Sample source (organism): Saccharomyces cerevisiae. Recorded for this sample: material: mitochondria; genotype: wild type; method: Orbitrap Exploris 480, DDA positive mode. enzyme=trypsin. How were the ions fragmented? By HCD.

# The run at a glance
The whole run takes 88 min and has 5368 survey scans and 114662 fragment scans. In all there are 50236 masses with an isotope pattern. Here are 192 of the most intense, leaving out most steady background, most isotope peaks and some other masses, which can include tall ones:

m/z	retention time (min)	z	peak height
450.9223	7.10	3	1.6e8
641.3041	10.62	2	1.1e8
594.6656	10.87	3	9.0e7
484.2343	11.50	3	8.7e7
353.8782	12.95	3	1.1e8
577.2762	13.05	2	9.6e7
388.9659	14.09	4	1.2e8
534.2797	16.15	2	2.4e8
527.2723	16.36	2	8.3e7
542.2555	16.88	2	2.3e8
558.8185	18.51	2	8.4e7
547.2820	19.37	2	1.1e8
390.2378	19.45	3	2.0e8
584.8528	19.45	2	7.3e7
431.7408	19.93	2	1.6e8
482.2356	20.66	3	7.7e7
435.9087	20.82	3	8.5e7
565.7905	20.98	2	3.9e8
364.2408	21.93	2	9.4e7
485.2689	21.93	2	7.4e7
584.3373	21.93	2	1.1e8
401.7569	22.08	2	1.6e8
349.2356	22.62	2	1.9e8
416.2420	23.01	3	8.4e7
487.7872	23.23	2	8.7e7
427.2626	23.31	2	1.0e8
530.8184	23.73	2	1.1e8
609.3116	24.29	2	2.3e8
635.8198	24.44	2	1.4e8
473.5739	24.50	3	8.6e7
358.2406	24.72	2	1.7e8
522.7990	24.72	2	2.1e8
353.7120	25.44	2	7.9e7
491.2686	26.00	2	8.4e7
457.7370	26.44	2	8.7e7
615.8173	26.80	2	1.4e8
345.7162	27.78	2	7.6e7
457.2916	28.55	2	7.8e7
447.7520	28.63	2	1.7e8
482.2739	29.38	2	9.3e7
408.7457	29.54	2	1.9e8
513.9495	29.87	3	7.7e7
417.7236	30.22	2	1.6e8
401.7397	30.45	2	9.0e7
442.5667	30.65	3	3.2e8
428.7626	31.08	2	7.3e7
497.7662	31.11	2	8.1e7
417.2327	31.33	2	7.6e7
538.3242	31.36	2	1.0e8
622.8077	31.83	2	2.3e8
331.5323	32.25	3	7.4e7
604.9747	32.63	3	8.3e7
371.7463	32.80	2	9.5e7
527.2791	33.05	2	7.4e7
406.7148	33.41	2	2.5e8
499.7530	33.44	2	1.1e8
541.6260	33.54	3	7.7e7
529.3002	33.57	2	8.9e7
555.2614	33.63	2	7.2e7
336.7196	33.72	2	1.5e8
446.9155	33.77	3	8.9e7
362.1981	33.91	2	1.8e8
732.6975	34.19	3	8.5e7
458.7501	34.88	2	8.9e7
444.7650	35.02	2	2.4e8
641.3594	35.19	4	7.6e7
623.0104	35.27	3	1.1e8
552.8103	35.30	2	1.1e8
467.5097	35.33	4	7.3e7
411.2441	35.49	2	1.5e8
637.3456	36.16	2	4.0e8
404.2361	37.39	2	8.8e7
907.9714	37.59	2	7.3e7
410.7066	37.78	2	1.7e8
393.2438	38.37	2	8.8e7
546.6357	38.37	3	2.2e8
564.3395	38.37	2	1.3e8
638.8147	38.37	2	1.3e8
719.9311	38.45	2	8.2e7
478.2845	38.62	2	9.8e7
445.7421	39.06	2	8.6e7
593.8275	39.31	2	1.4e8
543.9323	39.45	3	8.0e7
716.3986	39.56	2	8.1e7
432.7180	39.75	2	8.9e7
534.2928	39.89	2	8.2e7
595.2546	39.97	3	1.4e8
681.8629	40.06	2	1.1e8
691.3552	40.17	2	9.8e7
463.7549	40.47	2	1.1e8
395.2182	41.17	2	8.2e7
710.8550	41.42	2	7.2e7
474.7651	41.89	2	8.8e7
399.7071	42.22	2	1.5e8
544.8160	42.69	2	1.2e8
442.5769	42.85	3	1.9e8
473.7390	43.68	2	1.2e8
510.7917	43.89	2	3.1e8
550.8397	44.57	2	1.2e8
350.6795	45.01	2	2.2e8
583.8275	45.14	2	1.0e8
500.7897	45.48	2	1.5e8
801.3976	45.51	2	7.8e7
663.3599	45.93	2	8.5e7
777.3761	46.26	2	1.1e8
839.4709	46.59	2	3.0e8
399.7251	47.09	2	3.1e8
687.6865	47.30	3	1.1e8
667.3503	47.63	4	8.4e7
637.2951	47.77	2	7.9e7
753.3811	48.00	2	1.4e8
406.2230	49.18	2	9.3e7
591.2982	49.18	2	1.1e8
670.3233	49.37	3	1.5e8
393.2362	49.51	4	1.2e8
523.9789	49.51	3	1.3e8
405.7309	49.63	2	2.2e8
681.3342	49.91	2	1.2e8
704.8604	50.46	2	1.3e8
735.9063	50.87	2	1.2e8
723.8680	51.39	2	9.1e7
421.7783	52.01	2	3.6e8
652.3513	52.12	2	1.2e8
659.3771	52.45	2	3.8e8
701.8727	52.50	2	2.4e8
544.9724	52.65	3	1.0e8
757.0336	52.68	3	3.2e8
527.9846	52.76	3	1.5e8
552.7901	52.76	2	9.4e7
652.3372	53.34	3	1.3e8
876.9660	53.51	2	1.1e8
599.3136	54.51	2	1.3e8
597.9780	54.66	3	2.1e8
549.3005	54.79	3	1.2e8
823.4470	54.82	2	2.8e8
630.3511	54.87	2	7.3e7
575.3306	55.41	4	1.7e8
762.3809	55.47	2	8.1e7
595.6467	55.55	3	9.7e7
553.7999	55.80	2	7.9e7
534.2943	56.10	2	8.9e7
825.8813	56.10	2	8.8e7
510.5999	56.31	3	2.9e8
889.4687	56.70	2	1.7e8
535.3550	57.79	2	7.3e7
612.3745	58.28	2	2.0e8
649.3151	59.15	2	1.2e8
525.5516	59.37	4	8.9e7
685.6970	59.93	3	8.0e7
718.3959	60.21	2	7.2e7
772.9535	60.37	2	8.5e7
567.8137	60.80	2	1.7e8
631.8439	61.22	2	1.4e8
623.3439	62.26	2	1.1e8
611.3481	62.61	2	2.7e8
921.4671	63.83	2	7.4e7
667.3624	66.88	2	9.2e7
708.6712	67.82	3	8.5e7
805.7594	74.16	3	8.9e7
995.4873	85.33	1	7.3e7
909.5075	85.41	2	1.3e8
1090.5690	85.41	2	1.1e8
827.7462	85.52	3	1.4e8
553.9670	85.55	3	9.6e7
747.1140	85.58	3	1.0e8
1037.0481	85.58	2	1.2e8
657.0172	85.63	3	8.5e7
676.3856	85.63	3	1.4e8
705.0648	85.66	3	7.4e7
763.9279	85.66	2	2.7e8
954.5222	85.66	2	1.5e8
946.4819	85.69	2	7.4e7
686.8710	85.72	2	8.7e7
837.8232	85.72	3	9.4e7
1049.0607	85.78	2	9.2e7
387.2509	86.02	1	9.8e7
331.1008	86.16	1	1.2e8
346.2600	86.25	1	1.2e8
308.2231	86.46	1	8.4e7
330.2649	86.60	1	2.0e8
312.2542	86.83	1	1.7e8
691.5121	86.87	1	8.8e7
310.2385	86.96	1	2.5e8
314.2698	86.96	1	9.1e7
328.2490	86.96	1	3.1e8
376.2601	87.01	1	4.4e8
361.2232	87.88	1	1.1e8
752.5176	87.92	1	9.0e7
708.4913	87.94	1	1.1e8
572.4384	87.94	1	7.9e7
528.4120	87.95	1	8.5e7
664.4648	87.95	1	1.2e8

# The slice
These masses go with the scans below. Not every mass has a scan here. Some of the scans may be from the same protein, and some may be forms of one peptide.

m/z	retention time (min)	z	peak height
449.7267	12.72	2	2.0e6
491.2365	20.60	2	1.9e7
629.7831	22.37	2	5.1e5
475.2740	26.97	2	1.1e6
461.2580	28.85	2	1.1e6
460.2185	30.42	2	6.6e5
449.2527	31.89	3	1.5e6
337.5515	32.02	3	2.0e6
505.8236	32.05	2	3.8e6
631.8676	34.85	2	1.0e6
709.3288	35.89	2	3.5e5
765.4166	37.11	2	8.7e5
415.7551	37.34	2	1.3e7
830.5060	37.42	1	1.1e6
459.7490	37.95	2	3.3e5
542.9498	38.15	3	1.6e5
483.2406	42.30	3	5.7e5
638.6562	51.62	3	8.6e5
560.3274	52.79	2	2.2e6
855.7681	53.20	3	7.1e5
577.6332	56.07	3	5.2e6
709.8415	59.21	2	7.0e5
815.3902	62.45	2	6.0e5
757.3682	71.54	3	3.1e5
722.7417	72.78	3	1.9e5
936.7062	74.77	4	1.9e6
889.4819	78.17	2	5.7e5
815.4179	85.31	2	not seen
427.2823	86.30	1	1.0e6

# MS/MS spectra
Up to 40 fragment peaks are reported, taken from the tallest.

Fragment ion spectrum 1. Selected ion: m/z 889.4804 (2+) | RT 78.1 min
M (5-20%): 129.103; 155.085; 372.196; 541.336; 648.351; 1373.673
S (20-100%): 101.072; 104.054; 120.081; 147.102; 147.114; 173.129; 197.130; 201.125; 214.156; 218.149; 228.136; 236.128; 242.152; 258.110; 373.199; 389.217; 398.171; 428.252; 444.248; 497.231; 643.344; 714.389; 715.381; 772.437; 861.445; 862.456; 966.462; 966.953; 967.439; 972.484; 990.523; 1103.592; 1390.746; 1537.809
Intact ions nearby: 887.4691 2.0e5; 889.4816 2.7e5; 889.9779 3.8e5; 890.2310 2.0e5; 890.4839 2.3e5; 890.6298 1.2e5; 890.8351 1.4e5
Peak assignments: 147.11 -> y1; 643.34 -> y6; 714.39 -> y7; 861.45 -> y8; 242.15 -> b2; 389.22 -> b3; 129.10 -> y1-H2O; 972.48 -> y9-NH3; 372.20 -> b3-NH3; 772.44 -> b7-NH3; 101.07 -> a1; 214.16 -> a2; 173.13 -> internal-SL-CO; 201.13 -> internal-SL; 398.17 -> internal-PNAD; 120.08 -> F immonium
Best match: QLFSSLIQFAPNADVK
Posterior probability: 0.90
Protein: NADPH--cytochrome P450 reductase (NCP1, P16603)

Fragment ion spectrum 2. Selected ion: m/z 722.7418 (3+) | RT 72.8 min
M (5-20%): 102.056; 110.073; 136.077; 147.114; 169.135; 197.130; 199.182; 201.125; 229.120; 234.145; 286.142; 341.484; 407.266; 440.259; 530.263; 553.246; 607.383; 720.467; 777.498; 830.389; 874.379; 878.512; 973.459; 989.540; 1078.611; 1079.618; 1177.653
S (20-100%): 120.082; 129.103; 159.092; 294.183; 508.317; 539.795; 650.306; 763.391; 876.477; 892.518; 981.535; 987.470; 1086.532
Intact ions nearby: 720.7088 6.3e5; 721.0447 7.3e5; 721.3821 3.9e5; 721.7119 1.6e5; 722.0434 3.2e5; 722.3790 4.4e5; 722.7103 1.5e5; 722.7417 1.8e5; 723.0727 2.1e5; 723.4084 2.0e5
Peak assignments: 147.11 -> y1; 234.15 -> y2; 650.31 -> y6; 763.39 -> y7; 876.48 -> y8; 989.54 -> y9; 229.12 -> b2; 286.14 -> b3; 981.54 -> b9; 539.80 -> b10²⁺; 1177.65 -> b11; 129.10 -> y1-H2O; 201.13 -> a2; 102.06 -> E immonium
Best match: IDGIKPLDEPVLLLSDDVSK
Posterior probability: 0.99
Protein: A-factor-processing enzyme (STE23, Q06010)

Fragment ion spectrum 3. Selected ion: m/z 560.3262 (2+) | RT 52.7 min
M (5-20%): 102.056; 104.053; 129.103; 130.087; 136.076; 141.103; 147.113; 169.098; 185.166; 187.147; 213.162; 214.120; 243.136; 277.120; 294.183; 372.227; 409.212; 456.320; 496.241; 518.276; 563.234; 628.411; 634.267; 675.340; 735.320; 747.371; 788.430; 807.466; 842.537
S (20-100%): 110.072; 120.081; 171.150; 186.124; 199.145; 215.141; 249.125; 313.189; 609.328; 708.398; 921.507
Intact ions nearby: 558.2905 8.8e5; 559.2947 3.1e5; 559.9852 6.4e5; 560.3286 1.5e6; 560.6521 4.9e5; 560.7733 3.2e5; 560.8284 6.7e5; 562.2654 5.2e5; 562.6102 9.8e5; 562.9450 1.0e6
Peak assignments: 147.11 -> y1; 294.18 -> y2; 409.21 -> y3; 496.24 -> y4; 609.33 -> y5; 708.40 -> y6; 807.47 -> y7; 921.51 -> y8; 199.15 -> b2; 313.19 -> b3; 129.10 -> y1-H2O; 130.09 -> y1-NH3; 171.15 -> a2; 185.17 -> internal-VL-CO; 186.12 -> internal-VN-CO; 213.16 -> internal-VL; 214.12 -> internal-VN; 120.08 -> F immonium
Best match: VVNVVLSDFK
Posterior probability: 0.99
Protein: Aspartate aminotransferase, mitochondrial (AAT1, Q01802)

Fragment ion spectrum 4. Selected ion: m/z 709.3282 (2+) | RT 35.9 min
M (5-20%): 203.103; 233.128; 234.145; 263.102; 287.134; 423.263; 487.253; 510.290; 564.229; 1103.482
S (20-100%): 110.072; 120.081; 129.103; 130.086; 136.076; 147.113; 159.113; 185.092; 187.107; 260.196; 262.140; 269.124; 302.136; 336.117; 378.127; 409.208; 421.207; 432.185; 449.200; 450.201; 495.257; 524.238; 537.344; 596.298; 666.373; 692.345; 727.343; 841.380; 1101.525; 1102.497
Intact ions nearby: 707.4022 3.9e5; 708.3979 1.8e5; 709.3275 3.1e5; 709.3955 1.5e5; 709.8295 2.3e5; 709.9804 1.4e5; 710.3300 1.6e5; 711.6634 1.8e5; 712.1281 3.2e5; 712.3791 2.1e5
Peak assignments: 147.11 -> y1; 495.26 -> y4; 596.30 -> y5; 727.34 -> y6; 841.38 -> y7; 1101.53 -> y9; 203.10 -> b2; 129.10 -> y1-H2O; 130.09 -> y1-NH3; 185.09 -> b2-H2O; 450.20 -> internal-TSNF; 120.08 -> F immonium; 136.08 -> Y immonium
Best match: TTNPYNMTSNFK
Posterior probability: 0.99
Protein: A-factor-processing enzyme (STE23, Q06010)

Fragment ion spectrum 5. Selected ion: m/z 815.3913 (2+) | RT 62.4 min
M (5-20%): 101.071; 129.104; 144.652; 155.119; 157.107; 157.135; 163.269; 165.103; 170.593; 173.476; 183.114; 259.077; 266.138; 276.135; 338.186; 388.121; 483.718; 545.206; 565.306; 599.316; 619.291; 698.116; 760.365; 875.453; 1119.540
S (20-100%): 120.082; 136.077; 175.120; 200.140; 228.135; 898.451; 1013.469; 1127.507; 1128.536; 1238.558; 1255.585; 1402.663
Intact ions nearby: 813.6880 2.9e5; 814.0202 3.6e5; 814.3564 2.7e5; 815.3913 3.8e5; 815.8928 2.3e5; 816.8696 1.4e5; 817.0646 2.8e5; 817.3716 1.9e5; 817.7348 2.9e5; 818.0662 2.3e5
Peak assignments: 175.12 -> y1; 338.19 -> y2; 565.31 -> y4; 898.45 -> y7; 1013.47 -> y8; 1127.51 -> y9; 1255.59 -> y10; 1402.66 -> y11; 228.14 -> b2; 1238.56 -> y10-NH3; 619.29 -> y10-H2O²⁺; 200.14 -> a2; 276.14 -> internal-FQ; 101.07 -> Q immonium; 120.08 -> F immonium; 136.08 -> Y immonium
Best match: NIFQNN[+0.9840]GFENIYR
Posterior probability: 0.99
Protein: Aspartate aminotransferase, mitochondrial (AAT1, Q01802)

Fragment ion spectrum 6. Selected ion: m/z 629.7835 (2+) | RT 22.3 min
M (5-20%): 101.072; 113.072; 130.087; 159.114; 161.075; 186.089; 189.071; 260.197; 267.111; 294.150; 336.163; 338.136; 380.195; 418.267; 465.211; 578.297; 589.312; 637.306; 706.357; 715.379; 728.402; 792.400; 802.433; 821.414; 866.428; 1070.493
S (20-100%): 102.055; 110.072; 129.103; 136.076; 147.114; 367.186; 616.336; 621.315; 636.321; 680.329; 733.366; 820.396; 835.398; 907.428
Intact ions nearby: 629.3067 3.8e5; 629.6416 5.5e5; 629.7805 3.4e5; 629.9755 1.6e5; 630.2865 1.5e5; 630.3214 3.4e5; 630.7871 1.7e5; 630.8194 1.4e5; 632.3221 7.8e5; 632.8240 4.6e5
Peak assignments: 733.37 -> y7; 367.19 -> y7²⁺; 820.40 -> y8; 907.43 -> y9; 1070.49 -> y10; 189.07 -> b2; 465.21 -> y4-NH3; 161.08 -> a2; 338.14 -> internal-YSS; 136.08 -> Y immonium
Best match: GMYSSPPGYGSR
Posterior probability: 0.90
Protein: Aspartate aminotransferase, mitochondrial (AAT1, Q01802)
Another precursor seems to contribute: TPHEIQEANSVDM[+15.9949]SALK/3 at m/z 629.31, with 147.11 -> y1; 260.20 -> y2; 418.27 -> y4; 578.30 -> b5; 680.33 -> y6; 706.36 -> b6; 835.40 -> b7; 866.43 -> y8

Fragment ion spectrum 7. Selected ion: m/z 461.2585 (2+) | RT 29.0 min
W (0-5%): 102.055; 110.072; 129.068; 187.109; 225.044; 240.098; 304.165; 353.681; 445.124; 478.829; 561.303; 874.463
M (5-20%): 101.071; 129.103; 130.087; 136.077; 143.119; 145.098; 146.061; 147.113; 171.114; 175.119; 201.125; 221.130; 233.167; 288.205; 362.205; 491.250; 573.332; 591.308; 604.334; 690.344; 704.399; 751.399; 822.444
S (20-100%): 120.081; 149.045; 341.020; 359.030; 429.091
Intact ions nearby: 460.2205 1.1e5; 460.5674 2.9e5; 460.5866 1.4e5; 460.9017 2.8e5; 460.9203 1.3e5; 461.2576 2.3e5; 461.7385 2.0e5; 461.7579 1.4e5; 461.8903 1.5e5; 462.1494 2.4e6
Peak assignments: 147.11 -> y1; 362.21 -> y3; 491.25 -> y4; 604.33 -> y5; 751.40 -> y6; 822.44 -> y7; 171.11 -> b2; 129.10 -> y1-H2O; 130.09 -> y1-NH3; 143.12 -> a2; 101.07 -> Q immonium; 102.06 -> E immonium; 120.08 -> F immonium
Best match: VAFLESQK
Posterior probability: 0.99
Protein: NADPH--cytochrome P450 reductase (NCP1, P16603)

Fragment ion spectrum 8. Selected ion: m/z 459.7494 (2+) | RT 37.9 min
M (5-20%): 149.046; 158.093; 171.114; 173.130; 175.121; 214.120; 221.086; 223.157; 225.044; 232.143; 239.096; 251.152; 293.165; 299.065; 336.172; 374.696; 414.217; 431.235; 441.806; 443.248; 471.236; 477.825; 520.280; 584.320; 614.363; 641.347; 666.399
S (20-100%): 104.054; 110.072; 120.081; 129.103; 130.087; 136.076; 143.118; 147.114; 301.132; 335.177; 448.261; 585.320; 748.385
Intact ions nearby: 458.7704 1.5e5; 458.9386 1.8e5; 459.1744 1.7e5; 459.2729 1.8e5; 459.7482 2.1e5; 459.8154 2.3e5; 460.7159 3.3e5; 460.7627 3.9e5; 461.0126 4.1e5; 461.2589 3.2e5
Peak assignments: 147.11 -> y1; 335.18 -> y3; 448.26 -> y4; 585.32 -> y5; 293.17 -> y5²⁺; 748.39 -> y6; 374.70 -> y6²⁺; 431.24 -> y7²⁺; 171.11 -> b2; 471.24 -> b4; 584.32 -> b5; 641.35 -> b6; 129.10 -> y1-H2O; 130.09 -> y1-NH3; 143.12 -> a2; 223.16 -> internal-HL-CO; 251.15 -> internal-HL; 301.13 -> internal-YH; 414.22 -> internal-LYH; 104.05 -> M immonium; 110.07 -> H immonium; 136.08 -> Y immonium
Best match: GLYHLGMK
Posterior probability: 0.99
Protein: Uncharacterized mitochondrial membrane protein FMP10 (FMP10, P40098)

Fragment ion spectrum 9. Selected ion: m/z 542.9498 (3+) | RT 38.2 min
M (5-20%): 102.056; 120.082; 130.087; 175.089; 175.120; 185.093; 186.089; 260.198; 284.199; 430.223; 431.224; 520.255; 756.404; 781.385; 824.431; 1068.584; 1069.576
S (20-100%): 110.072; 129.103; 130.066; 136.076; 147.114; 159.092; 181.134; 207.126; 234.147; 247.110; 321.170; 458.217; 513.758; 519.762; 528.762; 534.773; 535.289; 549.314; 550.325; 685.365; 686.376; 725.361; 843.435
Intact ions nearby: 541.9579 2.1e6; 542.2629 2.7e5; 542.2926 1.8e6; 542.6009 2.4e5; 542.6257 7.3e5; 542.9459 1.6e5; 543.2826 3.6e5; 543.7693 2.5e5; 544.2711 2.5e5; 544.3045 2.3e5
Peak assignments: 147.11 -> y1; 234.15 -> y2; 685.37 -> y7; 756.40 -> y8; 843.44 -> y9; 129.10 -> y1-H2O; 130.09 -> y1-NH3; 534.77 -> y11-NH3²⁺; 186.09 -> internal-AGG; 102.06 -> E immonium; 110.07 -> H immonium; 159.09 -> W immonium
Best match: LGWANELSAGGHTVSK
Posterior probability: 0.90
Protein: A-factor-processing enzyme (STE23, Q06010)

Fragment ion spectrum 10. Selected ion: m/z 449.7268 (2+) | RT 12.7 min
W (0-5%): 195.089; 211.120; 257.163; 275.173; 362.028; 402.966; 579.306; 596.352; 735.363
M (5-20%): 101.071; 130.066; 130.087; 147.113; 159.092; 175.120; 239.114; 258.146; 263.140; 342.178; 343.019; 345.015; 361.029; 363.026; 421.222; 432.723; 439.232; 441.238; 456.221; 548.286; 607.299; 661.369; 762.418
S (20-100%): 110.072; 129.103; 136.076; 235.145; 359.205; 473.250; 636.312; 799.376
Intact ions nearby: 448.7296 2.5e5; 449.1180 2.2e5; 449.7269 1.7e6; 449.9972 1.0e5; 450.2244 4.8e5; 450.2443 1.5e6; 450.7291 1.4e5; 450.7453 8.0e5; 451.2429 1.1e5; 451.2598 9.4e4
Peak assignments: 175.12 -> y1; 359.21 -> y3; 473.25 -> y4; 636.31 -> y5; 799.38 -> y6; 263.14 -> b2; 342.18 -> y3-NH3; 456.22 -> y4-NH3; 235.15 -> a2; 136.08 -> Y immonium
Best match: VYYNPSR
Posterior probability: 0.99
Protein: Uncharacterized mitochondrial membrane protein FMP10 (FMP10, P40098)
Another precursor seems to contribute: HTLSWQK/2 at m/z 450.24, with 147.11 -> y1; 239.11 -> b2; 275.17 -> y2; 439.23 -> b4; 548.29 -> y4; 661.37 -> y5; 762.42 -> y6

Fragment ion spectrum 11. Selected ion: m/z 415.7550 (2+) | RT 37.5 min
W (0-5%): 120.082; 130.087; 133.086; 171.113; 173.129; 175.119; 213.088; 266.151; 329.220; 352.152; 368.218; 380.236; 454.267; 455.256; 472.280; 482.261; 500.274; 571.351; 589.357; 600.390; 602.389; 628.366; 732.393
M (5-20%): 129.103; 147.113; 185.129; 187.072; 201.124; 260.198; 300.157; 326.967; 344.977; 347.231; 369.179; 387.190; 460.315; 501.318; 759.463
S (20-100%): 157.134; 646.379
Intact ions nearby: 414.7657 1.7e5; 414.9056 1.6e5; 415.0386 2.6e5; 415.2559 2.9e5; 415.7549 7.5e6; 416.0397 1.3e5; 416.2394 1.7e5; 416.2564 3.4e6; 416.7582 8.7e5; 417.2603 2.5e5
Peak assignments: 147.11 -> y1; 260.20 -> y2; 347.23 -> y3; 460.32 -> y4; 589.36 -> y5; 646.38 -> y6; 759.46 -> y7; 380.24 -> y7²⁺; 185.13 -> b2; 129.10 -> y1-H2O; 130.09 -> y1-NH3; 329.22 -> y3-H2O; 571.35 -> y5-H2O; 628.37 -> y6-H2O; 157.13 -> a2; 171.11 -> internal-LG; 173.13 -> internal-LS-CO; 187.07 -> internal-GE; 201.12 -> internal-LS; 300.16 -> internal-LGE; 387.19 -> internal-GELS
Best match: ALGELSLK
Posterior probability: 0.99
Protein: Large ribosomal subunit protein uL11m (MRPL19, P53875) (or a close relative)

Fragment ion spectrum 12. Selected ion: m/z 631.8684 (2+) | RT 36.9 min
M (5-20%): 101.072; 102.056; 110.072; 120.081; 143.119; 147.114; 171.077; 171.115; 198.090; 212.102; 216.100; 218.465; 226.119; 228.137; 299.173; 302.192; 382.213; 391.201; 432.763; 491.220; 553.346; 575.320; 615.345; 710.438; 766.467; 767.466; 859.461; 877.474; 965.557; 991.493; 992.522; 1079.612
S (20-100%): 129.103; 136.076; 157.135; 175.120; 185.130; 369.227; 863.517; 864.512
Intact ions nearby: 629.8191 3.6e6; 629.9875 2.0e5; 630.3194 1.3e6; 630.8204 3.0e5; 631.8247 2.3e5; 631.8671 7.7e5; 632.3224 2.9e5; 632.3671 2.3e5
Peak assignments: 175.12 -> y1; 369.23 -> y3; 553.35 -> y5; 766.47 -> y8; 863.52 -> y9; 185.13 -> b2; 299.17 -> b3; 382.21 -> b4-H2O; 157.14 -> a2; 228.14 -> internal-GVA
Best match: ALNTPGGVAIPPR
Posterior probability: 0.99
Protein: Uncharacterized mitochondrial membrane protein FMP10 (FMP10, P40098)

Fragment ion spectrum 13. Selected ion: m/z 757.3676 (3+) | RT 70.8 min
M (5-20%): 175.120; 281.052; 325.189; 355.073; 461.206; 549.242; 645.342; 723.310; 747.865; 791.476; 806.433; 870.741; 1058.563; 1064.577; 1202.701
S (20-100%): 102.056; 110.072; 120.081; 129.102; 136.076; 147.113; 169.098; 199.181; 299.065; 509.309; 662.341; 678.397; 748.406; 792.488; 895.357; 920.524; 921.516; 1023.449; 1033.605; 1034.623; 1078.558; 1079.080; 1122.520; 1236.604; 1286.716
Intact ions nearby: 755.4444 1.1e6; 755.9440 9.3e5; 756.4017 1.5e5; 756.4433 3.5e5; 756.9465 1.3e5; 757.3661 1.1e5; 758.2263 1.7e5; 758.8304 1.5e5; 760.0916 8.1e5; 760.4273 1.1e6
Peak assignments: none made
Best match: not identified

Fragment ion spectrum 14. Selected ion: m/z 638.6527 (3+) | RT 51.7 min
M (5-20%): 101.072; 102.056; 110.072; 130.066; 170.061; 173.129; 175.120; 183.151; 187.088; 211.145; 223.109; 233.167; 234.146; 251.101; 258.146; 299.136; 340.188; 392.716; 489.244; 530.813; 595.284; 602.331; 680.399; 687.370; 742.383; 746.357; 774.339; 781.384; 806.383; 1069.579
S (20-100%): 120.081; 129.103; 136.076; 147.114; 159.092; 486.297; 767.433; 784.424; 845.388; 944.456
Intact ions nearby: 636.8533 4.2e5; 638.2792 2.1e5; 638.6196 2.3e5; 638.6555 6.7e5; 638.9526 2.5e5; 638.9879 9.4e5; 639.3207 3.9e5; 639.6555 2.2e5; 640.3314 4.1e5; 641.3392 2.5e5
Peak assignments: 147.11 -> y1; 486.30 -> y4; 687.37 -> y6; 784.42 -> y7; 392.72 -> y7²⁺; 1069.58 -> y9; 251.10 -> b2; 774.34 -> b7; 845.39 -> b8; 944.46 -> b9; 129.10 -> y1-H2O; 258.15 -> y2-H2O; 130.07 -> y2-NH3²⁺; 223.11 -> a2; 183.15 -> internal-PL-CO; 211.15 -> internal-PL; 299.14 -> internal-PSN; 340.19 -> internal-PLE; 102.06 -> E immonium; 110.07 -> H immonium; 136.08 -> Y immonium; 159.09 -> W immonium
Best match: YSTGDHLAVWPSNPLEK
Posterior probability: 0.99
Protein: NADPH--cytochrome P450 reductase (NCP1, P16603)

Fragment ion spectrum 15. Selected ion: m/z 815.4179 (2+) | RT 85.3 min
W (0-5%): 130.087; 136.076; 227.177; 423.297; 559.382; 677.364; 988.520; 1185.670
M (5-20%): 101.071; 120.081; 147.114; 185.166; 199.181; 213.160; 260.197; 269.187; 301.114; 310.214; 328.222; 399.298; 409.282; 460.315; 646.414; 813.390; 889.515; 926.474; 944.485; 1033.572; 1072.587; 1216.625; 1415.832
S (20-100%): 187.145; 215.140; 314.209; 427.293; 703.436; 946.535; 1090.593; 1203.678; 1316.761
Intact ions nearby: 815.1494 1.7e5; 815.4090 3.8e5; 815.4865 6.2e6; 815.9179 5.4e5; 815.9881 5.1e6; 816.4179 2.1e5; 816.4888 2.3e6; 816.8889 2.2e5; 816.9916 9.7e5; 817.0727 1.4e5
Peak assignments: 147.11 -> y1; 260.20 -> y2; 988.52 -> y8; 1216.63 -> y10; 301.11 -> b3; 130.09 -> y1-NH3; 101.07 -> Q immonium
Best match: DGQIDIDGWIEQLK
Posterior probability: 0.90
Protein: Aspartate aminotransferase, mitochondrial (AAT1, Q01802)
Another precursor seems to contribute: TLVILGSGWGSVSLLK/2 at m/z 815.49, with 215.14 -> b2; 314.21 -> b3; 427.29 -> b4; 460.32 -> y4; 559.38 -> y5; 646.41 -> y6; 703.44 -> y7; 889.52 -> y8; 946.54 -> y9; 1033.57 -> y10; 1090.59 -> y11; 1203.68 -> y12; 1316.76 -> y13; 1415.83 -> y14

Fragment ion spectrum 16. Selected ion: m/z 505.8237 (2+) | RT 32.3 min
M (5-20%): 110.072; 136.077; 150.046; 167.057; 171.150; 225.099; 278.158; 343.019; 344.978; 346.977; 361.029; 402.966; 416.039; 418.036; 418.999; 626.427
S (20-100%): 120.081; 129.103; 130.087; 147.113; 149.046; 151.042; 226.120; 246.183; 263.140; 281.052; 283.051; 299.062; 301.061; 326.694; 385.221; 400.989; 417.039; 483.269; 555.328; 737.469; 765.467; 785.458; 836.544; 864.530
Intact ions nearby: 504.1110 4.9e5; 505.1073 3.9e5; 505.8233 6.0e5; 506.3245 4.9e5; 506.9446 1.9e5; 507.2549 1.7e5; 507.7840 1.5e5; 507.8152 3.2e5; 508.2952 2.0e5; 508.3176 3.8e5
Peak assignments: 147.11 -> y1; 246.18 -> y2; 626.43 -> y6; 385.22 -> b3; 555.33 -> b5; 326.69 -> b6²⁺; 765.47 -> b7; 864.53 -> b8; 129.10 -> y1-H2O; 130.09 -> y1-NH3; 737.47 -> a7; 836.54 -> a8
Best match: RLN[+0.9840]GLPIVK
Posterior probability: 0.98
Protein: Uncharacterized mitochondrial membrane protein FMP10 (FMP10, P40098)

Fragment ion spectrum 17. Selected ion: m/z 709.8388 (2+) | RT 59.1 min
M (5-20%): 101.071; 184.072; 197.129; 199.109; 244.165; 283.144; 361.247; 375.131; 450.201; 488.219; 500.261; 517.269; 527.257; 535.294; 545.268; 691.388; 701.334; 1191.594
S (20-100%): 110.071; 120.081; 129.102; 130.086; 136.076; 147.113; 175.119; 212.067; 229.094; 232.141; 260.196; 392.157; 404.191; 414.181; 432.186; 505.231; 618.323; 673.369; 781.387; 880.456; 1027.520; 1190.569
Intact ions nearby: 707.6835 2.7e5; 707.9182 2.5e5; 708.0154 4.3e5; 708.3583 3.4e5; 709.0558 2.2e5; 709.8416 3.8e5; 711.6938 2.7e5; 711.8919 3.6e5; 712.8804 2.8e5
Peak assignments: 175.12 -> y1; 232.14 -> y2; 404.19 -> y4; 618.32 -> y6; 781.39 -> y7; 880.46 -> y8; 1027.52 -> y9; 229.09 -> b2; 392.16 -> b3; 212.07 -> b2-NH3; 375.13 -> b3-NH3; 701.33 -> p-NH3²⁺; 120.08 -> F immonium; 136.08 -> Y immonium
Best match: NNYFVYLTGDGR
Posterior probability: 0.99
Protein: Aspartate aminotransferase, mitochondrial (AAT1, Q01802)

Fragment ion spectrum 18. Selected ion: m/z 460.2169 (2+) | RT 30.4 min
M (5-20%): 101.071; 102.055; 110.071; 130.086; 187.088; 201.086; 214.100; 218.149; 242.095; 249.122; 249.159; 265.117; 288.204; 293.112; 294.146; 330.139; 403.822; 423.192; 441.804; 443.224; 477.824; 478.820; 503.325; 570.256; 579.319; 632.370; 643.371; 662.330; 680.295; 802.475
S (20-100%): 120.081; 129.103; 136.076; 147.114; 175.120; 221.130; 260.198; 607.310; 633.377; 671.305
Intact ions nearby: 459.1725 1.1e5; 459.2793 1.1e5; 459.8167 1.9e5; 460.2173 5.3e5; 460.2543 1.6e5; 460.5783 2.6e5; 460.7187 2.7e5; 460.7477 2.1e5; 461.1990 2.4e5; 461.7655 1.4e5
Peak assignments: 147.11 -> y1; 294.15 -> y2; 423.19 -> y3; 570.26 -> y4; 671.31 -> y5; 249.12 -> b2; 129.10 -> y1-H2O; 130.09 -> y1-NH3; 607.31 -> y5-CH4SO; 221.13 -> a2; 102.06 -> E immonium; 120.08 -> F immonium
Best match: TFTFEM[+15.9949]K
Posterior probability: 0.99
Protein: Large ribosomal subunit protein uL11m (MRPL19, P53875)

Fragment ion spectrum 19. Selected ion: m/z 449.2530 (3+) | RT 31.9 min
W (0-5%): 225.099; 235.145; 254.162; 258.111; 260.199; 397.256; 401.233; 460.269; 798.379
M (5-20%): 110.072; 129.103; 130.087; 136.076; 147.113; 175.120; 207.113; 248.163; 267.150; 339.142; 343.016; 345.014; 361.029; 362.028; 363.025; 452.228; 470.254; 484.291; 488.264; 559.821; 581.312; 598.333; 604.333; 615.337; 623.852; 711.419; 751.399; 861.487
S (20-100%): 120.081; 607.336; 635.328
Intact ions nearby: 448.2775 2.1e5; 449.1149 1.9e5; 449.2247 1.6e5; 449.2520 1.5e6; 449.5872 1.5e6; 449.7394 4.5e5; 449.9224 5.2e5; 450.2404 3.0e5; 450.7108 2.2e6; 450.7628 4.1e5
Peak assignments: 147.11 -> y1; 260.20 -> y2; 397.26 -> y3; 484.29 -> y4; 598.33 -> y5; 711.42 -> y6; 254.16 -> b2; 401.23 -> b3; 488.26 -> b4; 635.33 -> b5; 129.10 -> y1-H2O; 130.09 -> y1-NH3; 581.31 -> y5-NH3; 470.25 -> b4-H2O; 460.27 -> a4; 607.34 -> a5; 225.10 -> internal-SH; 339.14 -> internal-NSH; 452.23 -> internal-INSH; 110.07 -> H immonium; 120.08 -> F immonium
Best match: RPFSFINSHIK
Posterior probability: 0.99
Protein: Altered inheritance rate of mitochondria protein 25 (AIM25, P47140)

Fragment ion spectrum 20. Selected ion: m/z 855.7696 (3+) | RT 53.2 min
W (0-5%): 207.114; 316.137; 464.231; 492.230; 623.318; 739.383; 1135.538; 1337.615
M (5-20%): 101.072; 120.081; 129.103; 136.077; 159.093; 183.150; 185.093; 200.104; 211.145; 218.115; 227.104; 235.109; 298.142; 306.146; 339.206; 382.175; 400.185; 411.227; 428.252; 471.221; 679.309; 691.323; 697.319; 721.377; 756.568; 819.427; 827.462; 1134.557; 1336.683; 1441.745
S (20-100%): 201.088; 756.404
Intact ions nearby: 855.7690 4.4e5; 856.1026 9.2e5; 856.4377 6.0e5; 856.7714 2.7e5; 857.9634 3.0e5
Peak assignments: 218.12 -> y2; 428.25 -> y4; 235.11 -> b2; 306.15 -> b3; 492.23 -> b4; 691.32 -> b6; 819.43 -> b7; 1134.56 -> b10; 1441.75 -> b13; 721.38 -> b13²⁺; 200.10 -> y2-H2O; 201.09 -> y2-NH3; 411.23 -> y4-NH3; 207.11 -> a2; 464.23 -> a4; 298.14 -> internal-PEA; 316.14 -> internal-PM[+15.9949]A; 339.21 -> internal-QPL; 400.19 -> internal-PSSQ; 101.07 -> Q immonium; 136.08 -> Y immonium; 159.09 -> W immonium
Best match: YAAWQAKPM[+15.9949]APPLPEAPSSQPLQA
Posterior probability: 0.90
Protein: Mitochondrial import inner membrane translocase subunit TIM17 (TIM17, P39515)

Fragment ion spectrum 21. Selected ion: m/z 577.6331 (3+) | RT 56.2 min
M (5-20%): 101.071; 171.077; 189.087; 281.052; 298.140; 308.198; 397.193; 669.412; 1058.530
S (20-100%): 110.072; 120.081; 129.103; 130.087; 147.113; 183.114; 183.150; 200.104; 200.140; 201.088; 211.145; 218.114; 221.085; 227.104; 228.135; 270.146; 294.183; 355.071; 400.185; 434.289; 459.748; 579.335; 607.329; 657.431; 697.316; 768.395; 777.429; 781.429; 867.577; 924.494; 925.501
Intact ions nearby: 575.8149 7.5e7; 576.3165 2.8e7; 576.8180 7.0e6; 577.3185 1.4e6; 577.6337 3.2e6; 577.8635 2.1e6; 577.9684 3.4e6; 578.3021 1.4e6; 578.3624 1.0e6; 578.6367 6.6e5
Peak assignments: 218.11 -> y2; 397.19 -> b4; 607.33 -> b6; 200.10 -> y2-H2O; 201.09 -> y2-NH3; 579.34 -> a6; 101.07 -> Q immonium
Best match: PMAPPLPEAPSSQPLQA
Posterior probability: 0.60
Next best: STELHTVGPELYAWK, 0.05
Protein: Mitochondrial import inner membrane translocase subunit TIM17 (TIM17, P39515), if the peptide is right

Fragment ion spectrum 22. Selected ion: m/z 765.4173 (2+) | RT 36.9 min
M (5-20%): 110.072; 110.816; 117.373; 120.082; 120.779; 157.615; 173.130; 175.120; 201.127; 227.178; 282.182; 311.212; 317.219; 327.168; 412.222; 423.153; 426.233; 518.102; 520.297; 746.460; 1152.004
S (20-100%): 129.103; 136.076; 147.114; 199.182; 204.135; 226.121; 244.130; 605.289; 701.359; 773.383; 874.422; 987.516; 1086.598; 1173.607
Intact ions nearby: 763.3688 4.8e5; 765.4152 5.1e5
Peak assignments: 147.11 -> y1; 204.14 -> y2; 605.29 -> y6; 773.38 -> y8; 874.42 -> y9; 987.52 -> y10; 1086.60 -> y11; 1173.61 -> y12; 244.13 -> b3; 226.12 -> b3-H2O; 426.23 -> b5-H2O; 129.10 -> a2
Best match: VGSLSVITPATANN[+0.9840]GK
Posterior probability: 0.95
Protein: Aspartate aminotransferase, mitochondrial (AAT1, Q01802)

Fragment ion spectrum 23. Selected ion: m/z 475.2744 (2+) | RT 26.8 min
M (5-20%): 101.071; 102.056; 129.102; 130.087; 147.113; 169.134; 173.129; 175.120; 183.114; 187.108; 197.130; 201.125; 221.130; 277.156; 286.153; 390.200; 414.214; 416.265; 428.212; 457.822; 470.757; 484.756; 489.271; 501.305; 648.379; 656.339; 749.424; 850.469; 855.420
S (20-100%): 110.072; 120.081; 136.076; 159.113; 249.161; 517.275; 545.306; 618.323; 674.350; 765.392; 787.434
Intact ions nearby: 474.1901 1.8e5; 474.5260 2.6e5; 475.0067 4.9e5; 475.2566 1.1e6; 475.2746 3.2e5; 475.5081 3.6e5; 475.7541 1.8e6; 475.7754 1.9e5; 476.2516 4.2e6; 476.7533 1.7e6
Peak assignments: 147.11 -> y1; 501.31 -> y5; 648.38 -> y6; 749.42 -> y7; 850.47 -> y8; 201.13 -> b2; 129.10 -> y1-H2O; 130.09 -> y1-NH3; 183.11 -> b2-H2O; 173.13 -> a2; 120.08 -> F immonium
Best match: VTTFPSVAK
Posterior probability: 0.99
Protein: Aspartate aminotransferase, mitochondrial (AAT1, Q01802)

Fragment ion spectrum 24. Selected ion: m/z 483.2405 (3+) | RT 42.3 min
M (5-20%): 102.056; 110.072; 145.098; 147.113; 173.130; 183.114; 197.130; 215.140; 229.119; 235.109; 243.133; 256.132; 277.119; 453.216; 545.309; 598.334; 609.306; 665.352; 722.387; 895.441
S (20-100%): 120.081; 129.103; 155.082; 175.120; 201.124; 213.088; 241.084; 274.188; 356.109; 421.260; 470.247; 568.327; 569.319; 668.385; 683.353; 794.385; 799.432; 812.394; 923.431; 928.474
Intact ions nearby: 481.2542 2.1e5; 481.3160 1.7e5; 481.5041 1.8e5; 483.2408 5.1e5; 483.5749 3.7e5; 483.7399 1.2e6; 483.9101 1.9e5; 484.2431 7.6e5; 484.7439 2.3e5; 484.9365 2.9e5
Peak assignments: 175.12 -> y1; 470.25 -> y4; 569.32 -> y5; 668.39 -> y6; 799.43 -> y7; 928.47 -> y8; 229.12 -> b2; 453.22 -> y4-NH3; 201.12 -> a2; 102.06 -> E immonium; 110.07 -> H immonium; 120.08 -> F immonium
Best match: LDGSFEMVVAHSR
Posterior probability: 0.99
Protein: NADPH--cytochrome P450 reductase (NCP1, P16603)

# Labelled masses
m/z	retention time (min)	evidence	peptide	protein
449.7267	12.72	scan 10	VYYNPSR	FMP10
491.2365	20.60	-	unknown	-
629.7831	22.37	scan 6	GMYSSPPGYGSR	AAT1
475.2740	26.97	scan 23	VTTFPSVAK	AAT1
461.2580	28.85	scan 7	VAFLESQK	NCP1
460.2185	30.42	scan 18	TFTFEM[+15.9949]K	MRPL19
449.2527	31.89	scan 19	RPFSFINSHIK	AIM25
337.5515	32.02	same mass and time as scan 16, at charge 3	RLN[+0.9840]GLPIVK	FMP10
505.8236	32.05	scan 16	RLN[+0.9840]GLPIVK	FMP10
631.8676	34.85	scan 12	ALNTPGGVAIPPR	FMP10
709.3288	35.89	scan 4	TTNPYNMTSNFK	STE23
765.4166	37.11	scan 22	VGSLSVITPATANN[+0.9840]GK	AAT1
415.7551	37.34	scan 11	ALGELSLK	MRPL19 (or a close relative)
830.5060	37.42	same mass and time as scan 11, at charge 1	ALGELSLK	MRPL19 (or a close relative)
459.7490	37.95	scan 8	GLYHLGMK	FMP10
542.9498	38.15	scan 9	LGWANELSAGGHTVSK	STE23
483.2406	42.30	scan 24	LDGSFEMVVAHSR	NCP1
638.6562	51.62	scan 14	YSTGDHLAVWPSNPLEK	NCP1
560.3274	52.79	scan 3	VVNVVLSDFK	AAT1
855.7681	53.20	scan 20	YAAWQAKPM[+15.9949]APPLPEAPSSQPLQA	TIM17
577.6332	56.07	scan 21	PMAPPLPEAPSSQPLQA (uncertain)	TIM17, if the peptide is right
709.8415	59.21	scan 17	NNYFVYLTGDGR	AAT1
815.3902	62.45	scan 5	NIFQNN[+0.9840]GFENIYR	AAT1
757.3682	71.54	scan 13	unknown	-
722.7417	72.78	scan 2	IDGIKPLDEPVLLLSDDVSK	STE23
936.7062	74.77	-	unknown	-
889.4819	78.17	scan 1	QLFSSLIQFAPNADVK	NCP1
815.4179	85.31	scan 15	DGQIDIDGWIEQLK	AAT1
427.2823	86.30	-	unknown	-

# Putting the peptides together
- Scans 1, 7, 14 and 24: 4 peptides of NADPH--cytochrome P450 reductase (NCP1, P16603). These scans cover residues 301-317, 369-384, 556-563 and 599-611 of its 691 residues.
- Scans 2, 4 and 9: 3 peptides of A-factor-processing enzyme (STE23, Q06010). These scans cover residues 47-58, 363-378 and 549-568 of its 1027 residues.
- Scans 3, 5, 6, 15, 17, 22 and 23: 7 peptides of Aspartate aminotransferase, mitochondrial (AAT1, Q01802). These scans cover residues 61-69, 160-172, 178-191, 295-310, 334-355 and 412-423 of its 451 residues.
- Scans 8, 10, 12 and 16: 4 peptides of Uncharacterized mitochondrial membrane protein FMP10 (FMP10, P40098). These scans cover residues 80-88, 111-130 and 135-142 of its 244 residues.
- Scans 11 and 18: 2 peptides of Large ribosomal subunit protein uL11m (MRPL19, P53875). These scans cover residues 67-73 and 111-118 of its 158 residues. 1 of the peptides could also come from a close relative.